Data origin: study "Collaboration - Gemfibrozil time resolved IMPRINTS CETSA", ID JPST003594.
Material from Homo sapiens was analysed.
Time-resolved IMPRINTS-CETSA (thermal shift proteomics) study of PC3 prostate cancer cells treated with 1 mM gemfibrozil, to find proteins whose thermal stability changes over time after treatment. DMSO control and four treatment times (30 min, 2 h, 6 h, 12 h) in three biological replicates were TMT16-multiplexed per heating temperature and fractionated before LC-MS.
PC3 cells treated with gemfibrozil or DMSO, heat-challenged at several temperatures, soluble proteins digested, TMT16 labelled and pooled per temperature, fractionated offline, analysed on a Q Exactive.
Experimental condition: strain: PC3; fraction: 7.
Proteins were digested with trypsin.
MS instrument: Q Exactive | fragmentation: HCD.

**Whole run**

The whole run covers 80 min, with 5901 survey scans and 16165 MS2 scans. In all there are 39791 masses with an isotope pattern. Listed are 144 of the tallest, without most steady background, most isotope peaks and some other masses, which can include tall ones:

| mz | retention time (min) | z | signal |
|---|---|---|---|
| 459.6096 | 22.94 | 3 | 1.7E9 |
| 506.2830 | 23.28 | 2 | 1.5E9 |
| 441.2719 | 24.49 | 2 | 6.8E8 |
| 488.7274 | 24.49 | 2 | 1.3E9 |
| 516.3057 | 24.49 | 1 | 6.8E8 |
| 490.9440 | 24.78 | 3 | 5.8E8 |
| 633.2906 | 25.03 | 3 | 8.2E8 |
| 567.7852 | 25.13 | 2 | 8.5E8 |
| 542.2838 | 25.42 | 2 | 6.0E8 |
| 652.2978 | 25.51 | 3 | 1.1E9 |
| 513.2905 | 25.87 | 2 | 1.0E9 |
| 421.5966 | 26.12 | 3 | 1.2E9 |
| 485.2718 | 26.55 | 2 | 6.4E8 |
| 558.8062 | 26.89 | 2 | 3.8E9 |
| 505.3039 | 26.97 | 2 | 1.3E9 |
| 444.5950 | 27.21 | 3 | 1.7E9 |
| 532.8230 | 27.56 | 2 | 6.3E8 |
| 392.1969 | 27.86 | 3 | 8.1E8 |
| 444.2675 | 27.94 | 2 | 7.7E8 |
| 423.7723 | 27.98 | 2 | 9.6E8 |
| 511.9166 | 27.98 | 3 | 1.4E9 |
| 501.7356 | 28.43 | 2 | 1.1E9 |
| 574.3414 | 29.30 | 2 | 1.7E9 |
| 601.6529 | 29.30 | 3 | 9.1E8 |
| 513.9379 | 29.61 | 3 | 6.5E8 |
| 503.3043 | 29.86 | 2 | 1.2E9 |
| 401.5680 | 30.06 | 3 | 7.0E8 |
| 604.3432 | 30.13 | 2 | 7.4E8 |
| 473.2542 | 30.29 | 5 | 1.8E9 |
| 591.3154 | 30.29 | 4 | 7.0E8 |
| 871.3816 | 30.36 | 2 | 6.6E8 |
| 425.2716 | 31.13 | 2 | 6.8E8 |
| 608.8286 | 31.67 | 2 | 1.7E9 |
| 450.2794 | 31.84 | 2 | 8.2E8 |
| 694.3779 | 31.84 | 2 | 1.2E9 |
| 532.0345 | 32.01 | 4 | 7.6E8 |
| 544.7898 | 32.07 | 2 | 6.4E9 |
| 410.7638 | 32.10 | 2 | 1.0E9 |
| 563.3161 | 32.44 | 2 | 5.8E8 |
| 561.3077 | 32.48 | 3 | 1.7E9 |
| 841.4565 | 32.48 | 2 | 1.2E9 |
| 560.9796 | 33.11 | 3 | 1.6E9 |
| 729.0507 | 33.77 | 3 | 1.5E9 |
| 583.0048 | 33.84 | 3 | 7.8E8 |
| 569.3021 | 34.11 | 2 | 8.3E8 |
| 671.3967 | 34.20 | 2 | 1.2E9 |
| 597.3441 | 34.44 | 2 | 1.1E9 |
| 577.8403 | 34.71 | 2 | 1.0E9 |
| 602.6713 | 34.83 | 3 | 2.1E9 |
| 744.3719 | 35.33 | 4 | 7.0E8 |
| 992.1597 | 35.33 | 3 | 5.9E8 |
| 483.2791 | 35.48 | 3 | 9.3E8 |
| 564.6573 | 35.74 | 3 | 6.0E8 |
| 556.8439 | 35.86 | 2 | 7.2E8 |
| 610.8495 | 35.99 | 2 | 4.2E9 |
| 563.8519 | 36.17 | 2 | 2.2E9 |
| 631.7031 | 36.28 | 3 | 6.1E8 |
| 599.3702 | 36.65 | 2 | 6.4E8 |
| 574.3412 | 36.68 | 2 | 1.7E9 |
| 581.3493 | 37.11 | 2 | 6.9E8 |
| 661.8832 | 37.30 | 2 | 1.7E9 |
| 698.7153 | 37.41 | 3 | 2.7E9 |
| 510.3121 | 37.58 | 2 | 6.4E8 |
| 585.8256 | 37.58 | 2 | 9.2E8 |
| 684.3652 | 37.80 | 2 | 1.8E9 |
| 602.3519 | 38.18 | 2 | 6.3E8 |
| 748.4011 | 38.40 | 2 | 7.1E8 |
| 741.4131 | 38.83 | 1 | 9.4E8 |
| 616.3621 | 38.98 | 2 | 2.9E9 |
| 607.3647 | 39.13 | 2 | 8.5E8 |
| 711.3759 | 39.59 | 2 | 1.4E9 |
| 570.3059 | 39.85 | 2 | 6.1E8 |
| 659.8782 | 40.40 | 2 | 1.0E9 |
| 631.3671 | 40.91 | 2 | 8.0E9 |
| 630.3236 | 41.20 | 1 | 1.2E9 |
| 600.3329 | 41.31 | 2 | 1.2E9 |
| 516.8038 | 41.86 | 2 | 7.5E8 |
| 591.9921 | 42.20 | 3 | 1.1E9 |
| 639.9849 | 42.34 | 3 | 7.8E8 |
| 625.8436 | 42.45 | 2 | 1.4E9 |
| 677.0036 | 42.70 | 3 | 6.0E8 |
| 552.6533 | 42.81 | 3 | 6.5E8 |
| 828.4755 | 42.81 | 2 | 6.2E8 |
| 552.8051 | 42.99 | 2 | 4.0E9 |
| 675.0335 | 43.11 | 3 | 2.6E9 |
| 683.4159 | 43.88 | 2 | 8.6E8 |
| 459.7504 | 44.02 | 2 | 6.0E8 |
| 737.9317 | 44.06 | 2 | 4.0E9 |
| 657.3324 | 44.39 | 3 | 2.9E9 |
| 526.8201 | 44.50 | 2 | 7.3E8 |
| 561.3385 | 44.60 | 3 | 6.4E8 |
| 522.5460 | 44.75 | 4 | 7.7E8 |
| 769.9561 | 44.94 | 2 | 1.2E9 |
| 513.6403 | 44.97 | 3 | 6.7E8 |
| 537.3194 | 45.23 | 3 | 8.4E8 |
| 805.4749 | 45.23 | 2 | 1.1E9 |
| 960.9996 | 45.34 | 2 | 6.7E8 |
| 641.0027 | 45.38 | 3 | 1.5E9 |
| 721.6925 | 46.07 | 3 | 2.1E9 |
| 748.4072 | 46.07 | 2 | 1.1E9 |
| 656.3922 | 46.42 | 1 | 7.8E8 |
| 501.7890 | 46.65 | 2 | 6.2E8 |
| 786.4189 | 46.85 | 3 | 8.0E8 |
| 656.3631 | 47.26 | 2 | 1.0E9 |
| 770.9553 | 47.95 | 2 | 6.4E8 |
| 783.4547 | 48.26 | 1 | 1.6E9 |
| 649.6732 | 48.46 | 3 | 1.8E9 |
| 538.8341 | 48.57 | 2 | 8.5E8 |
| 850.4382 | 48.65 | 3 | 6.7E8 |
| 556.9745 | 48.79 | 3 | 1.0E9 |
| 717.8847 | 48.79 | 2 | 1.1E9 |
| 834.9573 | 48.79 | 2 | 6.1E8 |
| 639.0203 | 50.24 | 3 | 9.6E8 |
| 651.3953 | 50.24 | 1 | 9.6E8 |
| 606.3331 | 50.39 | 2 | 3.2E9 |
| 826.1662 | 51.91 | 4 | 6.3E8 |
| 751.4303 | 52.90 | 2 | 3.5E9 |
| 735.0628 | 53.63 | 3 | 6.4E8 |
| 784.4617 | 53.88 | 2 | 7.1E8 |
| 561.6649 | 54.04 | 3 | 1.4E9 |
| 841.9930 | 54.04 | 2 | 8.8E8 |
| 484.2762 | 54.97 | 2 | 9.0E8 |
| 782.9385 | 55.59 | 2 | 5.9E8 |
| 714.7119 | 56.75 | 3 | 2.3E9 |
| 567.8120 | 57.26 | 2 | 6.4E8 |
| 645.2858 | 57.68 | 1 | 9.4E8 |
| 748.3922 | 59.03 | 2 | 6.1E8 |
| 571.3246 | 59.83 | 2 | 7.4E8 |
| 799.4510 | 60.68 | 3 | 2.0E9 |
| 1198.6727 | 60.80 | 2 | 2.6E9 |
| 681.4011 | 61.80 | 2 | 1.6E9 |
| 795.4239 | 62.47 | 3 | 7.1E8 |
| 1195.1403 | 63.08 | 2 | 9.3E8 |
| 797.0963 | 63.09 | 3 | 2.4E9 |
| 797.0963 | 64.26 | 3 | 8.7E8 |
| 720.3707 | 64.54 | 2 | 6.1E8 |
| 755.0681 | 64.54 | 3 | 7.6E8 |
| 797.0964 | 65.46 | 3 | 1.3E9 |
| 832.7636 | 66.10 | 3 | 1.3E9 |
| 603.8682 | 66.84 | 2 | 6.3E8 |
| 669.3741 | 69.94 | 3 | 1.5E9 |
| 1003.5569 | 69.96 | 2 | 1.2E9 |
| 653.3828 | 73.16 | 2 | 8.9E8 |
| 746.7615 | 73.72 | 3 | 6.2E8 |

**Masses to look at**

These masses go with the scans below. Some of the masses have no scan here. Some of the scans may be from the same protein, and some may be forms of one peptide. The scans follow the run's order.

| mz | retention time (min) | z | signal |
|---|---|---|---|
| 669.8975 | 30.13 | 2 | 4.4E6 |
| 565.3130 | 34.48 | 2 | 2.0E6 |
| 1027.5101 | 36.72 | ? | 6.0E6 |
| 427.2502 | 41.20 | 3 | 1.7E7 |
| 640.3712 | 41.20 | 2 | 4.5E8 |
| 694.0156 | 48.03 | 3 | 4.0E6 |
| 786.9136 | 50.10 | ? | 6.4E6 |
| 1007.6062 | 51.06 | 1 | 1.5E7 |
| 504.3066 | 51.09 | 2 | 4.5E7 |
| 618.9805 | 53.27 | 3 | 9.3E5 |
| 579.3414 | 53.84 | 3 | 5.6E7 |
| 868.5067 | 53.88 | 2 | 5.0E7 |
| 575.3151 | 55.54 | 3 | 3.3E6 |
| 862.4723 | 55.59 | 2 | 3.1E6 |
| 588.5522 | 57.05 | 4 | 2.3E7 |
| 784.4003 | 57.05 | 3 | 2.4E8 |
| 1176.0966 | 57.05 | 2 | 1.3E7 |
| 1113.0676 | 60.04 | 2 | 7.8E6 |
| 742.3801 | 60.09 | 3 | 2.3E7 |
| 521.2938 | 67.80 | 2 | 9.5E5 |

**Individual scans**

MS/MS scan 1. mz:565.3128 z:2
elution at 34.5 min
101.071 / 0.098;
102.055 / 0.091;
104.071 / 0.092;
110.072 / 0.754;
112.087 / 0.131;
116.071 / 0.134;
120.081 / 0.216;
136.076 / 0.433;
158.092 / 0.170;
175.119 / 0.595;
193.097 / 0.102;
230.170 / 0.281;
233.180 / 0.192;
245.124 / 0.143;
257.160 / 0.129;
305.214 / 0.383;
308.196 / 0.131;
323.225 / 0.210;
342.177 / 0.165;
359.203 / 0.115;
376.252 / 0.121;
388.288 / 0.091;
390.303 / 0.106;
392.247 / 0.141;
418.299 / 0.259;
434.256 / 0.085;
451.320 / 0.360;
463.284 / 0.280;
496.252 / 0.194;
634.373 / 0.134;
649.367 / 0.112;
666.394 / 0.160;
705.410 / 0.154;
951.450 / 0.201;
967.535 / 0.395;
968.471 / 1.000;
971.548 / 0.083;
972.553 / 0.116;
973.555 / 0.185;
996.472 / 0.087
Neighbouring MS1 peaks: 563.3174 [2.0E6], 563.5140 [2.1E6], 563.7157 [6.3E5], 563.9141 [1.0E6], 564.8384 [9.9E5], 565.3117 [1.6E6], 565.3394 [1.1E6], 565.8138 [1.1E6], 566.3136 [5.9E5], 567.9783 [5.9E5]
Peptide call: [TMTpro]-LSEAYSR, probable, 95%
From: Breast cancer anti-estrogen resistance protein 3 (BCAR3, O75815)
Fragment matches: imm. E = 102.055; imm. R-NH3 = 112.087; imm. Y = 136.076; y1-NH3 = 158.092; y1 = 175.119; y2-NH3 = 245.124; tag ion = 305.214; a1 = 390.303; b1 = 418.299; y4 = 496.252; b3 = 634.373; b4 = 705.410

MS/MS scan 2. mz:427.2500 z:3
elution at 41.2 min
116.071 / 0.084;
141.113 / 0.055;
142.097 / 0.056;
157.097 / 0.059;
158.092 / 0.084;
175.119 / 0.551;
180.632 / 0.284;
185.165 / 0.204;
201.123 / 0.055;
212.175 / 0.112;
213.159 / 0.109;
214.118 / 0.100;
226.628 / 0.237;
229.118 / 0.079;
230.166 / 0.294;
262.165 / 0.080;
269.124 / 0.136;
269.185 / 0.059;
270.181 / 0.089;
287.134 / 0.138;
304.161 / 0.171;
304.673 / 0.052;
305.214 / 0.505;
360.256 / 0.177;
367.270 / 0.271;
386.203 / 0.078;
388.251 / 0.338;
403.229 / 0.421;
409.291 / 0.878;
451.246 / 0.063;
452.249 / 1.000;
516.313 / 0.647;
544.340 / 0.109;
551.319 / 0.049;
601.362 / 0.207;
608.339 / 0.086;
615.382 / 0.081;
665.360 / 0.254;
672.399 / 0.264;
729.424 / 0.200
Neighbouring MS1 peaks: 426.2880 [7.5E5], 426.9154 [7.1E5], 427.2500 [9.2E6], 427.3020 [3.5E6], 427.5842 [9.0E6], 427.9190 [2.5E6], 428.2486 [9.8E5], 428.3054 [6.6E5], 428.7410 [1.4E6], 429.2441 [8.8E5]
Peptide call: [TMTpro]-M[Oxidation]VGGVLVER, secure, 99%
From: Prefoldin subunit 2 (PFDN2, Q9UHV9)
Fragment matches: int(VG) = 157.097; y1-NH3 = 158.092; y1 = 175.119; int(VL-CO) = 185.165; int(VE-CO) = 201.123; int(VL) = 213.159; int(VGG) = 214.118; int(VE) = 229.118; int(GVL) = 270.181; y2-NH3 = 287.134; y2 = 304.161; tag ion = 305.214; y3-NH3 = 386.203; y3 = 403.229; b1 = 452.249; y4 = 516.313; b3-CH4SO = 544.340; b2 = 551.319; b4-CH4SO = 601.362; b3 = 608.339; y5 = 615.382; b4 = 665.360; y6 = 672.399; y7 = 729.424

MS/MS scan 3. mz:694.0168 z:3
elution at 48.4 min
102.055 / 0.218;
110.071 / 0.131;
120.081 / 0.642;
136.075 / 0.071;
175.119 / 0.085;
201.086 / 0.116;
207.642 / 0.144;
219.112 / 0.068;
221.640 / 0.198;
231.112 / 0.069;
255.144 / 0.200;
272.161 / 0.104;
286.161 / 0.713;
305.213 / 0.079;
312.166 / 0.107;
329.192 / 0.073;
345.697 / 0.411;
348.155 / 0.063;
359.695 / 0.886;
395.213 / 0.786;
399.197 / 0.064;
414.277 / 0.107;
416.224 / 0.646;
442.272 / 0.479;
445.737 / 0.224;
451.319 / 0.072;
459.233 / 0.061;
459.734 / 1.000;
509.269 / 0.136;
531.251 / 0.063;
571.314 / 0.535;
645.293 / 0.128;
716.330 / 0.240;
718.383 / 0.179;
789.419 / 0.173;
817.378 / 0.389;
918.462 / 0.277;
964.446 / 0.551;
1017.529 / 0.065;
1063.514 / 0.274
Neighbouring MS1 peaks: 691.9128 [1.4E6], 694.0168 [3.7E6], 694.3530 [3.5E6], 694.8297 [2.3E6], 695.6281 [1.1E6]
Peptide call: [TMTpro]-HEFAEVVFTANDSGPR, secure, 99%
From: Transthyretin (TTR, O46375, Bos taurus), a common contaminant
Fragment matches: imm. E = 102.055; imm. H = 110.071; imm. F = 120.081; y1 = 175.119; int(AE) = 201.086; int(FA) = 219.112; b1++ = 221.640; y2-NH3 = 255.144; b2++ = 286.161; tag ion = 305.213; y3-NH3 = 312.166; y3 = 329.192; int(EFA) = 348.155; b3++ = 359.695; b4++ = 395.213; y4-NH3 = 399.197; a1 = 414.277; y4 = 416.224; b1 = 442.272; b5++ = 459.734; b6++ = 509.269; y5 = 531.251; b2 = 571.314; y6 = 645.293; y7 = 716.330; b3 = 718.383; b4 = 789.419; y8 = 817.378; b5 = 918.462; y9 = 964.446; b6 = 1017.529; y10 = 1063.514

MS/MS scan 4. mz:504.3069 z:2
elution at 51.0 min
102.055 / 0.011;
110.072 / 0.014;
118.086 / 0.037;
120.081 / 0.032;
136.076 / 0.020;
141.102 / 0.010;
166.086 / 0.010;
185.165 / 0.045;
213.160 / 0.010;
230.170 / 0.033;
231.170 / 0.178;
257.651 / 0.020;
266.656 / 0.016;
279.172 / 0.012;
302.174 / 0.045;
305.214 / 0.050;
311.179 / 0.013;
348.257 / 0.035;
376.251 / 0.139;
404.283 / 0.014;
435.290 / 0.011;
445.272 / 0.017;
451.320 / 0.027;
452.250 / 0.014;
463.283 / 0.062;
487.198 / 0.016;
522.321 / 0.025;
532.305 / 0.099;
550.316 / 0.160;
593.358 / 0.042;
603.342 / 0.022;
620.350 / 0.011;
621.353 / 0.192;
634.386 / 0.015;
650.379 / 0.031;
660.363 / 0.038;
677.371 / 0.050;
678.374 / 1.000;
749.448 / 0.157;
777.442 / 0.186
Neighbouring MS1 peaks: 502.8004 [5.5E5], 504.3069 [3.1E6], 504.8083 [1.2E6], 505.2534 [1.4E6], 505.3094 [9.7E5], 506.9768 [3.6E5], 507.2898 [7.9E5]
Peptide call: [TMTpro]-ASSAGVLV, secure, 99%
From: Prefoldin subunit 2 (PFDN2, Q9UHV9)
Fragment matches: y1 = 118.086; y2-H2O = 213.160; y2 = 231.170; tag ion = 305.214; a1 = 348.257; b1 = 376.251; a2 = 435.290; b2-H2O = 445.272; b2 = 463.283; a3 = 522.321; b3-H2O = 532.305; b3 = 550.316; a4 = 593.358; b4-H2O = 603.342; b4 = 621.353; a5 = 650.379; b5-H2O = 660.363; b5 = 678.374; a6 = 749.448; b6 = 777.442

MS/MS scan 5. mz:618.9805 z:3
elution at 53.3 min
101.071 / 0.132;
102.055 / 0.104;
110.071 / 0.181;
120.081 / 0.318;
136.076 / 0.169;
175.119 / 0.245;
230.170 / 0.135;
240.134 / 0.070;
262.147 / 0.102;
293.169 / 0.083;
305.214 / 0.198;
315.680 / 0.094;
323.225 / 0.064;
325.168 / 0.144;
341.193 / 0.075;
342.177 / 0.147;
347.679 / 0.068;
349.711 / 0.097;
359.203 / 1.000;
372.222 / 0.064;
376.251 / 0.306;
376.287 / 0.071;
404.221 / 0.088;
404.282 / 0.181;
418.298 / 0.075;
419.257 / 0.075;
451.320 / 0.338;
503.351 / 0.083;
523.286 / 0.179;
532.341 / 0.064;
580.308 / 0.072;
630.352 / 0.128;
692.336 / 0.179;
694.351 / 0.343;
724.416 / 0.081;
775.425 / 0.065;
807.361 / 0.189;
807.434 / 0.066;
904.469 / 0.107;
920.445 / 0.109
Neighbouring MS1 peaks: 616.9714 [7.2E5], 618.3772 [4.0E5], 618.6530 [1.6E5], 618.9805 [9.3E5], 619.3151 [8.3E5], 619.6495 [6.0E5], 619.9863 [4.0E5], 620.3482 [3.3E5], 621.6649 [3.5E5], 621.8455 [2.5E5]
Peptide call: [TMTpro]-AM[Oxidation]GNLQIDFADPSR, secure, 99%
From: Guanine nucleotide-binding protein G(i) subunit alpha-2 (GNAI2, P04899)
Fragment matches: imm. Q = 101.071; imm. F = 120.081; y1 = 175.119; tag ion = 305.214; y3-H2O = 341.193; y3-NH3 = 342.177; y3 = 359.203; b1 = 376.251; b2 = 523.286; b3 = 580.308; b4-CH4SO = 630.352; y6 = 692.336; b4 = 694.351; y7 = 807.361; b5 = 807.434; y8 = 920.445

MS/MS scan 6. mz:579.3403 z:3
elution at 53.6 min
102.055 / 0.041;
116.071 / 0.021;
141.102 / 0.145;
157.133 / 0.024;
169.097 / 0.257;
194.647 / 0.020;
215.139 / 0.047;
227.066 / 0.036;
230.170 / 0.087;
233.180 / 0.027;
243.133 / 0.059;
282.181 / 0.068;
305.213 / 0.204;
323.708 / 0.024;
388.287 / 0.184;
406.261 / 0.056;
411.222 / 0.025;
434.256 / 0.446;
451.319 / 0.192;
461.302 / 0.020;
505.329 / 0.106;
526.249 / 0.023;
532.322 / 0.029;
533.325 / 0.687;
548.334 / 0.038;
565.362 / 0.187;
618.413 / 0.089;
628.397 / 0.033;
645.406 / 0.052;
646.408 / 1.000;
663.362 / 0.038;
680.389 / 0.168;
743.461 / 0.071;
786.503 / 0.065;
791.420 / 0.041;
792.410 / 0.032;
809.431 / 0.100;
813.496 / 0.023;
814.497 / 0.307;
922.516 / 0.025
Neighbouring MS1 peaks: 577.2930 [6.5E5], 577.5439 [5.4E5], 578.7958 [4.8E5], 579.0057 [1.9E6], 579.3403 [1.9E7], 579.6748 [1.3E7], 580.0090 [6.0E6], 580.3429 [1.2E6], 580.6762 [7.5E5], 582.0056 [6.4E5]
Peptide call: [TMTpro]-EVLPALEN[Deamidated]NK[TMTpro], secure, 98%
From: Prefoldin subunit 2 (PFDN2, Q9UHV9)
Fragment matches: imm. E = 102.055; int(PA-CO) = 141.102; int(PA) = 169.097; int(LE-CO) = 215.139; int(LE) = 243.133; int(LPA) = 282.181; tag ion = 305.213; a1 = 406.261; int(PALE) = 411.222; b1 = 434.256; y1 = 451.319; a2 = 505.329; int(PALEN[Deamidated]) = 526.249; b2 = 533.325; y2-NH3 = 548.334; y2 = 565.362; a3 = 618.413; b3-H2O = 628.397; b3 = 646.408; y3-NH3 = 663.362; y3 = 680.389; b4 = 743.461; a5 = 786.503; y4-H2O = 791.420; y4-NH3 = 792.410; y4 = 809.431; b5 = 814.497; y5 = 922.516

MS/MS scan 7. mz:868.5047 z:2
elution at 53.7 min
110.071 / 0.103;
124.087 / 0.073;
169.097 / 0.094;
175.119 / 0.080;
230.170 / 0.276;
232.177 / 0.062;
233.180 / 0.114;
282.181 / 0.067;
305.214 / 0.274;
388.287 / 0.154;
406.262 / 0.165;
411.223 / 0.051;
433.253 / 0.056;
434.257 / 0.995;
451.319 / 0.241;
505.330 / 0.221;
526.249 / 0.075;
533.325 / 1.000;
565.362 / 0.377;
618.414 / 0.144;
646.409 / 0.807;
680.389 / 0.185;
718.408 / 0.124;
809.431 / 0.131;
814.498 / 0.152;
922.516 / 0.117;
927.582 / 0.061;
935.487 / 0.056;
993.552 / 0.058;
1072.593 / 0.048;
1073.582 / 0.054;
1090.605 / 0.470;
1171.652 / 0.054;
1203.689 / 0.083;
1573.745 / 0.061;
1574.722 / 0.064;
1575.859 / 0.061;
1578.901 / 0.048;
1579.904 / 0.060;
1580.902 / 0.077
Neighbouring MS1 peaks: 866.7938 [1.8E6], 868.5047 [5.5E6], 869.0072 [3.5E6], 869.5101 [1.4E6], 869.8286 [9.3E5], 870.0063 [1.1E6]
Same neutral mass as scan 6, in a different charge state and at about the same time. Recurring here: scan 6's b2, b3, b5, y1, y2, y3, y4 and y5.
Peptide call: [TMTpro]-EVLPALEN[Deamidated]NK[TMTpro], secure, 99%
From: Prefoldin subunit 2 (PFDN2, Q9UHV9)
Fragment matches: int(PA) = 169.097; int(LPA) = 282.181; tag ion = 305.214; a1 = 406.262; int(PALE) = 411.223; b1 = 434.257; y1 = 451.319; a2 = 505.330; int(PALEN[Deamidated]) = 526.249; b2 = 533.325; y2 = 565.362; a3 = 618.414; b3 = 646.409; y3 = 680.389; y4 = 809.431; b5 = 814.498; y5 = 922.516; b6 = 927.582; y6 = 993.552; y7-H2O = 1072.593; y7-NH3 = 1073.582; y7 = 1090.605; b8 = 1171.652; y8 = 1203.689

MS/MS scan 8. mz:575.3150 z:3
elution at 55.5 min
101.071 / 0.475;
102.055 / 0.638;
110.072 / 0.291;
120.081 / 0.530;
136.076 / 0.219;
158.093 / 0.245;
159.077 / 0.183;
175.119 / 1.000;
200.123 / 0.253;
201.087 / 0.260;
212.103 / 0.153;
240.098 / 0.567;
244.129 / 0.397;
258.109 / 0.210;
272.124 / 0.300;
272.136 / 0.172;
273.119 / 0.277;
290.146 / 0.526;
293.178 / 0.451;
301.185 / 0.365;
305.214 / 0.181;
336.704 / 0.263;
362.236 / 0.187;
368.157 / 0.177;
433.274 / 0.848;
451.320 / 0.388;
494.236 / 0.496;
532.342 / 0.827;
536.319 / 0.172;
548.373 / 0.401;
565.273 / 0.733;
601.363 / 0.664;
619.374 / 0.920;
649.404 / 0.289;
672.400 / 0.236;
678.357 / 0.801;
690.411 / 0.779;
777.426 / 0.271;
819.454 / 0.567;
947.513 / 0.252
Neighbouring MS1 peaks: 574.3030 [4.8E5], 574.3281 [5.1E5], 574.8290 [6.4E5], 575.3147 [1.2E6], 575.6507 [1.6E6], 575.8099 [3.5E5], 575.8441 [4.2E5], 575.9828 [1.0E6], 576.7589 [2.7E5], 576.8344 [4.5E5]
Peptide call: [TMTpro]-GAVSAEQVIAGFN[Deamidated]R, secure, 98%
From: Prefoldin subunit 2 (PFDN2, Q9UHV9)
Fragment matches: imm. Q = 101.071; imm. E = 102.055; imm. F = 120.081; y1-NH3 = 158.093; int(SA) = 159.077; y1 = 175.119; int(AE) = 201.087; int(EQ-H2O) = 240.098; int(EQ) = 258.109; y2-H2O = 272.136; y2-NH3 = 273.119; y2 = 290.146; tag ion = 305.214; b1 = 362.236; b2 = 433.274; y4 = 494.236; b3 = 532.342; y5 = 565.273; b4-H2O = 601.363; b4 = 619.374; b5-H2O = 672.400; y6 = 678.357; b5 = 690.411; y7 = 777.426; b6 = 819.454; b7 = 947.513

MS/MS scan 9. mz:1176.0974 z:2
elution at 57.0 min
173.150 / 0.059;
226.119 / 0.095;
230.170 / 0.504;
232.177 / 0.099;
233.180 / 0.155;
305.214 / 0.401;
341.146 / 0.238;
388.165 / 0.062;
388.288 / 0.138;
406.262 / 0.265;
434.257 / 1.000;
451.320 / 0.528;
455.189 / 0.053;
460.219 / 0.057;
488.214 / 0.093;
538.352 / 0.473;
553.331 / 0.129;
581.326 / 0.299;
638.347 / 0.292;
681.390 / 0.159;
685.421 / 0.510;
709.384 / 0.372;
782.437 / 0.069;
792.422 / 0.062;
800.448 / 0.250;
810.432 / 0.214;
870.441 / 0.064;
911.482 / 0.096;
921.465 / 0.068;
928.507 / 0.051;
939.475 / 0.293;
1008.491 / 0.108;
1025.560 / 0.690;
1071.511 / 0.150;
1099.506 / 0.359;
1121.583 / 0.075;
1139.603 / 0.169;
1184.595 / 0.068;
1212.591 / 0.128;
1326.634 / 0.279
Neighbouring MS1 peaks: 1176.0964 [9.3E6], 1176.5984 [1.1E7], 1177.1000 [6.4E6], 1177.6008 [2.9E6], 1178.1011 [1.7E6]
Peptide call: [TMTpro]-EFGATEC[Carbamidomethyl]INPQDFSK[TMTpro], secure, 99%
From: Alcohol dehydrogenase class-3 (ADH5, P11766)
Fragment matches: int(PQ) = 226.119; tag ion = 305.214; int(PQD) = 341.146; int(C[Carbamidomethyl]IN) = 388.165; a1 = 406.262; b1 = 434.257; y1 = 451.320; int(NPQD) = 455.189; int(PQDF) = 488.214; y2 = 538.352; a2 = 553.331; b2 = 581.326; b3 = 638.347; a4 = 681.390; y3 = 685.421; b4 = 709.384; y4-H2O = 782.437; b5-H2O = 792.422; y4 = 800.448; b5 = 810.432; y5-NH3 = 911.482; b6-H2O = 921.465; y5 = 928.507; b6 = 939.475; y6 = 1025.560; a7 = 1071.511; b7 = 1099.506; y7-H2O = 1121.583; y7 = 1139.603; a8 = 1184.595; b8 = 1212.591; b9 = 1326.634

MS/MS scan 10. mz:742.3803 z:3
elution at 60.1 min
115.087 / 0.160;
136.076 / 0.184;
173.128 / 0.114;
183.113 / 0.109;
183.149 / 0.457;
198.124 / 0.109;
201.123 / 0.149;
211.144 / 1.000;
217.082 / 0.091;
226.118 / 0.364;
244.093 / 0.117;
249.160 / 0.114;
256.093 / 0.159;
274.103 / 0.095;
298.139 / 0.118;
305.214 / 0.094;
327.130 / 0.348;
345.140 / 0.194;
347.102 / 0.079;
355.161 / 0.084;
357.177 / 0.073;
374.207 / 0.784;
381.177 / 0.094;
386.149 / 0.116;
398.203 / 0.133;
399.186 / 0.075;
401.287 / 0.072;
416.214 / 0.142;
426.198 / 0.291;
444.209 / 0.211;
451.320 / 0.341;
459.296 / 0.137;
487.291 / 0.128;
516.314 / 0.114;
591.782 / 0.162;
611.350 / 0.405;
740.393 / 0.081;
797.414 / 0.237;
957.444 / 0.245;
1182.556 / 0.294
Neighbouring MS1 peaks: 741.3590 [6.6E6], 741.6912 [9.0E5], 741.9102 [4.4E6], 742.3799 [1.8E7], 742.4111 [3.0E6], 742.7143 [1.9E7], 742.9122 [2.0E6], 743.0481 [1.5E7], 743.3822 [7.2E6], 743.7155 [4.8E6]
Peptide call: AGDTVIPLYIPQC[Carbamidomethyl]GEC[Carbamidomethyl]K[TMTpro], secure, 99%
From: Alcohol dehydrogenase class-3 (ADH5, P11766)
Fragment matches: imm. Y = 136.076; b3 = 244.093; int(GDT-H2O) = 256.093; int(GDT) = 274.103; tag ion = 305.214; b4-H2O = 327.130; b4 = 345.140; int(C[Carbamidomethyl]GE) = 347.102; int(PLY) = 374.207; int(PQC[Carbamidomethyl]) = 386.149; a5 = 416.214; b5-H2O = 426.198; b5 = 444.209; y1 = 451.320; int(IPLY) = 487.291; y7++ = 591.782; y2 = 611.350; y3 = 740.393; y4 = 797.414; y5 = 957.444; y7 = 1182.556

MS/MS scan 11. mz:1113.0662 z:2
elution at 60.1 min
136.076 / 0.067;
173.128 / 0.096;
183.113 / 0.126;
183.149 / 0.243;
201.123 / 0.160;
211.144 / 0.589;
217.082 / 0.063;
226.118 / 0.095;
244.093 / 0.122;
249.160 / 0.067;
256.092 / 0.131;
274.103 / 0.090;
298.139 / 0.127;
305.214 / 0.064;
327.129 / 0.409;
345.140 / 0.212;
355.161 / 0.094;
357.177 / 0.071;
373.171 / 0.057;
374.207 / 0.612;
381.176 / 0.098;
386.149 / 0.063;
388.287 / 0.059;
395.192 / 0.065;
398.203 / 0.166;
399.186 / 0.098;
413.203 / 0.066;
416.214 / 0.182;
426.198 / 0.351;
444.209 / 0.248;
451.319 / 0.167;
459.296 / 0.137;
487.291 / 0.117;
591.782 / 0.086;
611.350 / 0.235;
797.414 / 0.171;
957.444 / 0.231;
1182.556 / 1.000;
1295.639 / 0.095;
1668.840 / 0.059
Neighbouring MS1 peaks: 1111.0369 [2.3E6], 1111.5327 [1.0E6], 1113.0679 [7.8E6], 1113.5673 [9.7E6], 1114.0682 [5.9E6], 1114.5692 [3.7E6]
Same neutral mass as scan 10, at another charge and at about the same time. The peaks in common include that scan's b3, b4, b5, y1, y2, y4, y5 and y7.
Peptide call: AGDTVIPLYIPQC[Carbamidomethyl]GEC[Carbamidomethyl]K[TMTpro], secure, 99%
From: Alcohol dehydrogenase class-3 (ADH5, P11766)
Fragment matches: imm. Y = 136.076; int(TV-CO) = 173.128; int(TV-H2O) = 183.113; int(IP-CO) = 183.149; int(TV) = 201.123; int(IP) = 211.144; int(DT) = 217.082; int(PQ) = 226.118; b3 = 244.093; int(GDT-H2O) = 256.092; int(GDT) = 274.103; tag ion = 305.214; b4-H2O = 327.129; b4 = 345.140; int(GDTV) = 373.171; int(PLY) = 374.207; int(PQC[Carbamidomethyl]) = 386.149; a5 = 416.214; b5-H2O = 426.198; b5 = 444.209; y1 = 451.319; int(IPLY) = 487.291; y2 = 611.350; y4 = 797.414; y5 = 957.444; y7 = 1182.556; y8 = 1295.639; y11 = 1668.840

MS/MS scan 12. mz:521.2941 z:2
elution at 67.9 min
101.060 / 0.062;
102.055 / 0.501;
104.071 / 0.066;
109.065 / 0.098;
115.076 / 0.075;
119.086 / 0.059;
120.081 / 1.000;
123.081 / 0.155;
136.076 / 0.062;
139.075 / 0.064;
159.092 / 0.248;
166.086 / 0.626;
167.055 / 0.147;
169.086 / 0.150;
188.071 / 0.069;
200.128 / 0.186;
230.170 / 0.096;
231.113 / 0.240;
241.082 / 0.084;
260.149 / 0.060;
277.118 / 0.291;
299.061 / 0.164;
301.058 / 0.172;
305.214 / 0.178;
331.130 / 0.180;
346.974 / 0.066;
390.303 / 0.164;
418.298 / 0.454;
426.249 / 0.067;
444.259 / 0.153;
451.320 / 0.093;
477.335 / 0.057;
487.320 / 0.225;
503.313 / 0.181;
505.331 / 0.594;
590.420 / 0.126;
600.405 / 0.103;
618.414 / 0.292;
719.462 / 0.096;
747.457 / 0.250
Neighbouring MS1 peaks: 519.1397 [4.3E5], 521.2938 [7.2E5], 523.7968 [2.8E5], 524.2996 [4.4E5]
Peptide call: unidentified

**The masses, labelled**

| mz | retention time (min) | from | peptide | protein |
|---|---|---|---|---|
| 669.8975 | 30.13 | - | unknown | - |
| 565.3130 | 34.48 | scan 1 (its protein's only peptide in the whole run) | [TMTpro]-LSEAYSR | BCAR3 (rests on one peptide) |
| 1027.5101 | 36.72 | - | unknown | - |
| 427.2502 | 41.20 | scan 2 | [TMTpro]-M[Oxidation]VGGVLVER | PFDN2 |
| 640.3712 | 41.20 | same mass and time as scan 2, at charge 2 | [TMTpro]-M[Oxidation]VGGVLVER | PFDN2 |
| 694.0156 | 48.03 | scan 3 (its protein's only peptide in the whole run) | [TMTpro]-HEFAEVVFTANDSGPR | TTR of Bos taurus, a contaminant (rests on one peptide) |
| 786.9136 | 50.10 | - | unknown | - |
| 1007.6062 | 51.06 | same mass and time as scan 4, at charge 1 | [TMTpro]-ASSAGVLV | PFDN2 |
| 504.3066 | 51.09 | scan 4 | [TMTpro]-ASSAGVLV | PFDN2 |
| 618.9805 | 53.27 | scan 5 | [TMTpro]-AM[Oxidation]GNLQIDFADPSR | GNAI2 |
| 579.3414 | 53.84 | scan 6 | [TMTpro]-EVLPALEN[Deamidated]NK[TMTpro] | PFDN2 |
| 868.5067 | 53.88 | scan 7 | [TMTpro]-EVLPALEN[Deamidated]NK[TMTpro] | PFDN2 |
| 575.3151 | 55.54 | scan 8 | [TMTpro]-GAVSAEQVIAGFN[Deamidated]R | PFDN2 |
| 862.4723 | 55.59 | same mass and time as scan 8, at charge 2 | [TMTpro]-GAVSAEQVIAGFN[Deamidated]R | PFDN2 |
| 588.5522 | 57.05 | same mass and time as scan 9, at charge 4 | [TMTpro]-EFGATEC[Carbamidomethyl]INPQDFSK[TMTpro] | ADH5 |
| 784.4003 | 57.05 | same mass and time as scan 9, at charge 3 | [TMTpro]-EFGATEC[Carbamidomethyl]INPQDFSK[TMTpro] | ADH5 |
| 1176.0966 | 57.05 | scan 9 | [TMTpro]-EFGATEC[Carbamidomethyl]INPQDFSK[TMTpro] | ADH5 |
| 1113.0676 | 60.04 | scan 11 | AGDTVIPLYIPQC[Carbamidomethyl]GEC[Carbamidomethyl]K[TMTpro] | ADH5 |
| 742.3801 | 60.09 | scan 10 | AGDTVIPLYIPQC[Carbamidomethyl]GEC[Carbamidomethyl]K[TMTpro] | ADH5 |
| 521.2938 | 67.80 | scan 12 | unknown | - |

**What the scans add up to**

- Scans 2, 4, 6, 7 and 8: 4 peptides of Prefoldin subunit 2 (PFDN2, Q9UHV9). These scans cover residues 19-32, 73-81, 85-94 and 146-153 of its 154 residues.
- Scans 9, 10 and 11: 2 peptides of Alcohol dehydrogenase class-3 (ADH5, P11766). These scans cover residues 85-101 and 234-248 of its 374 residues.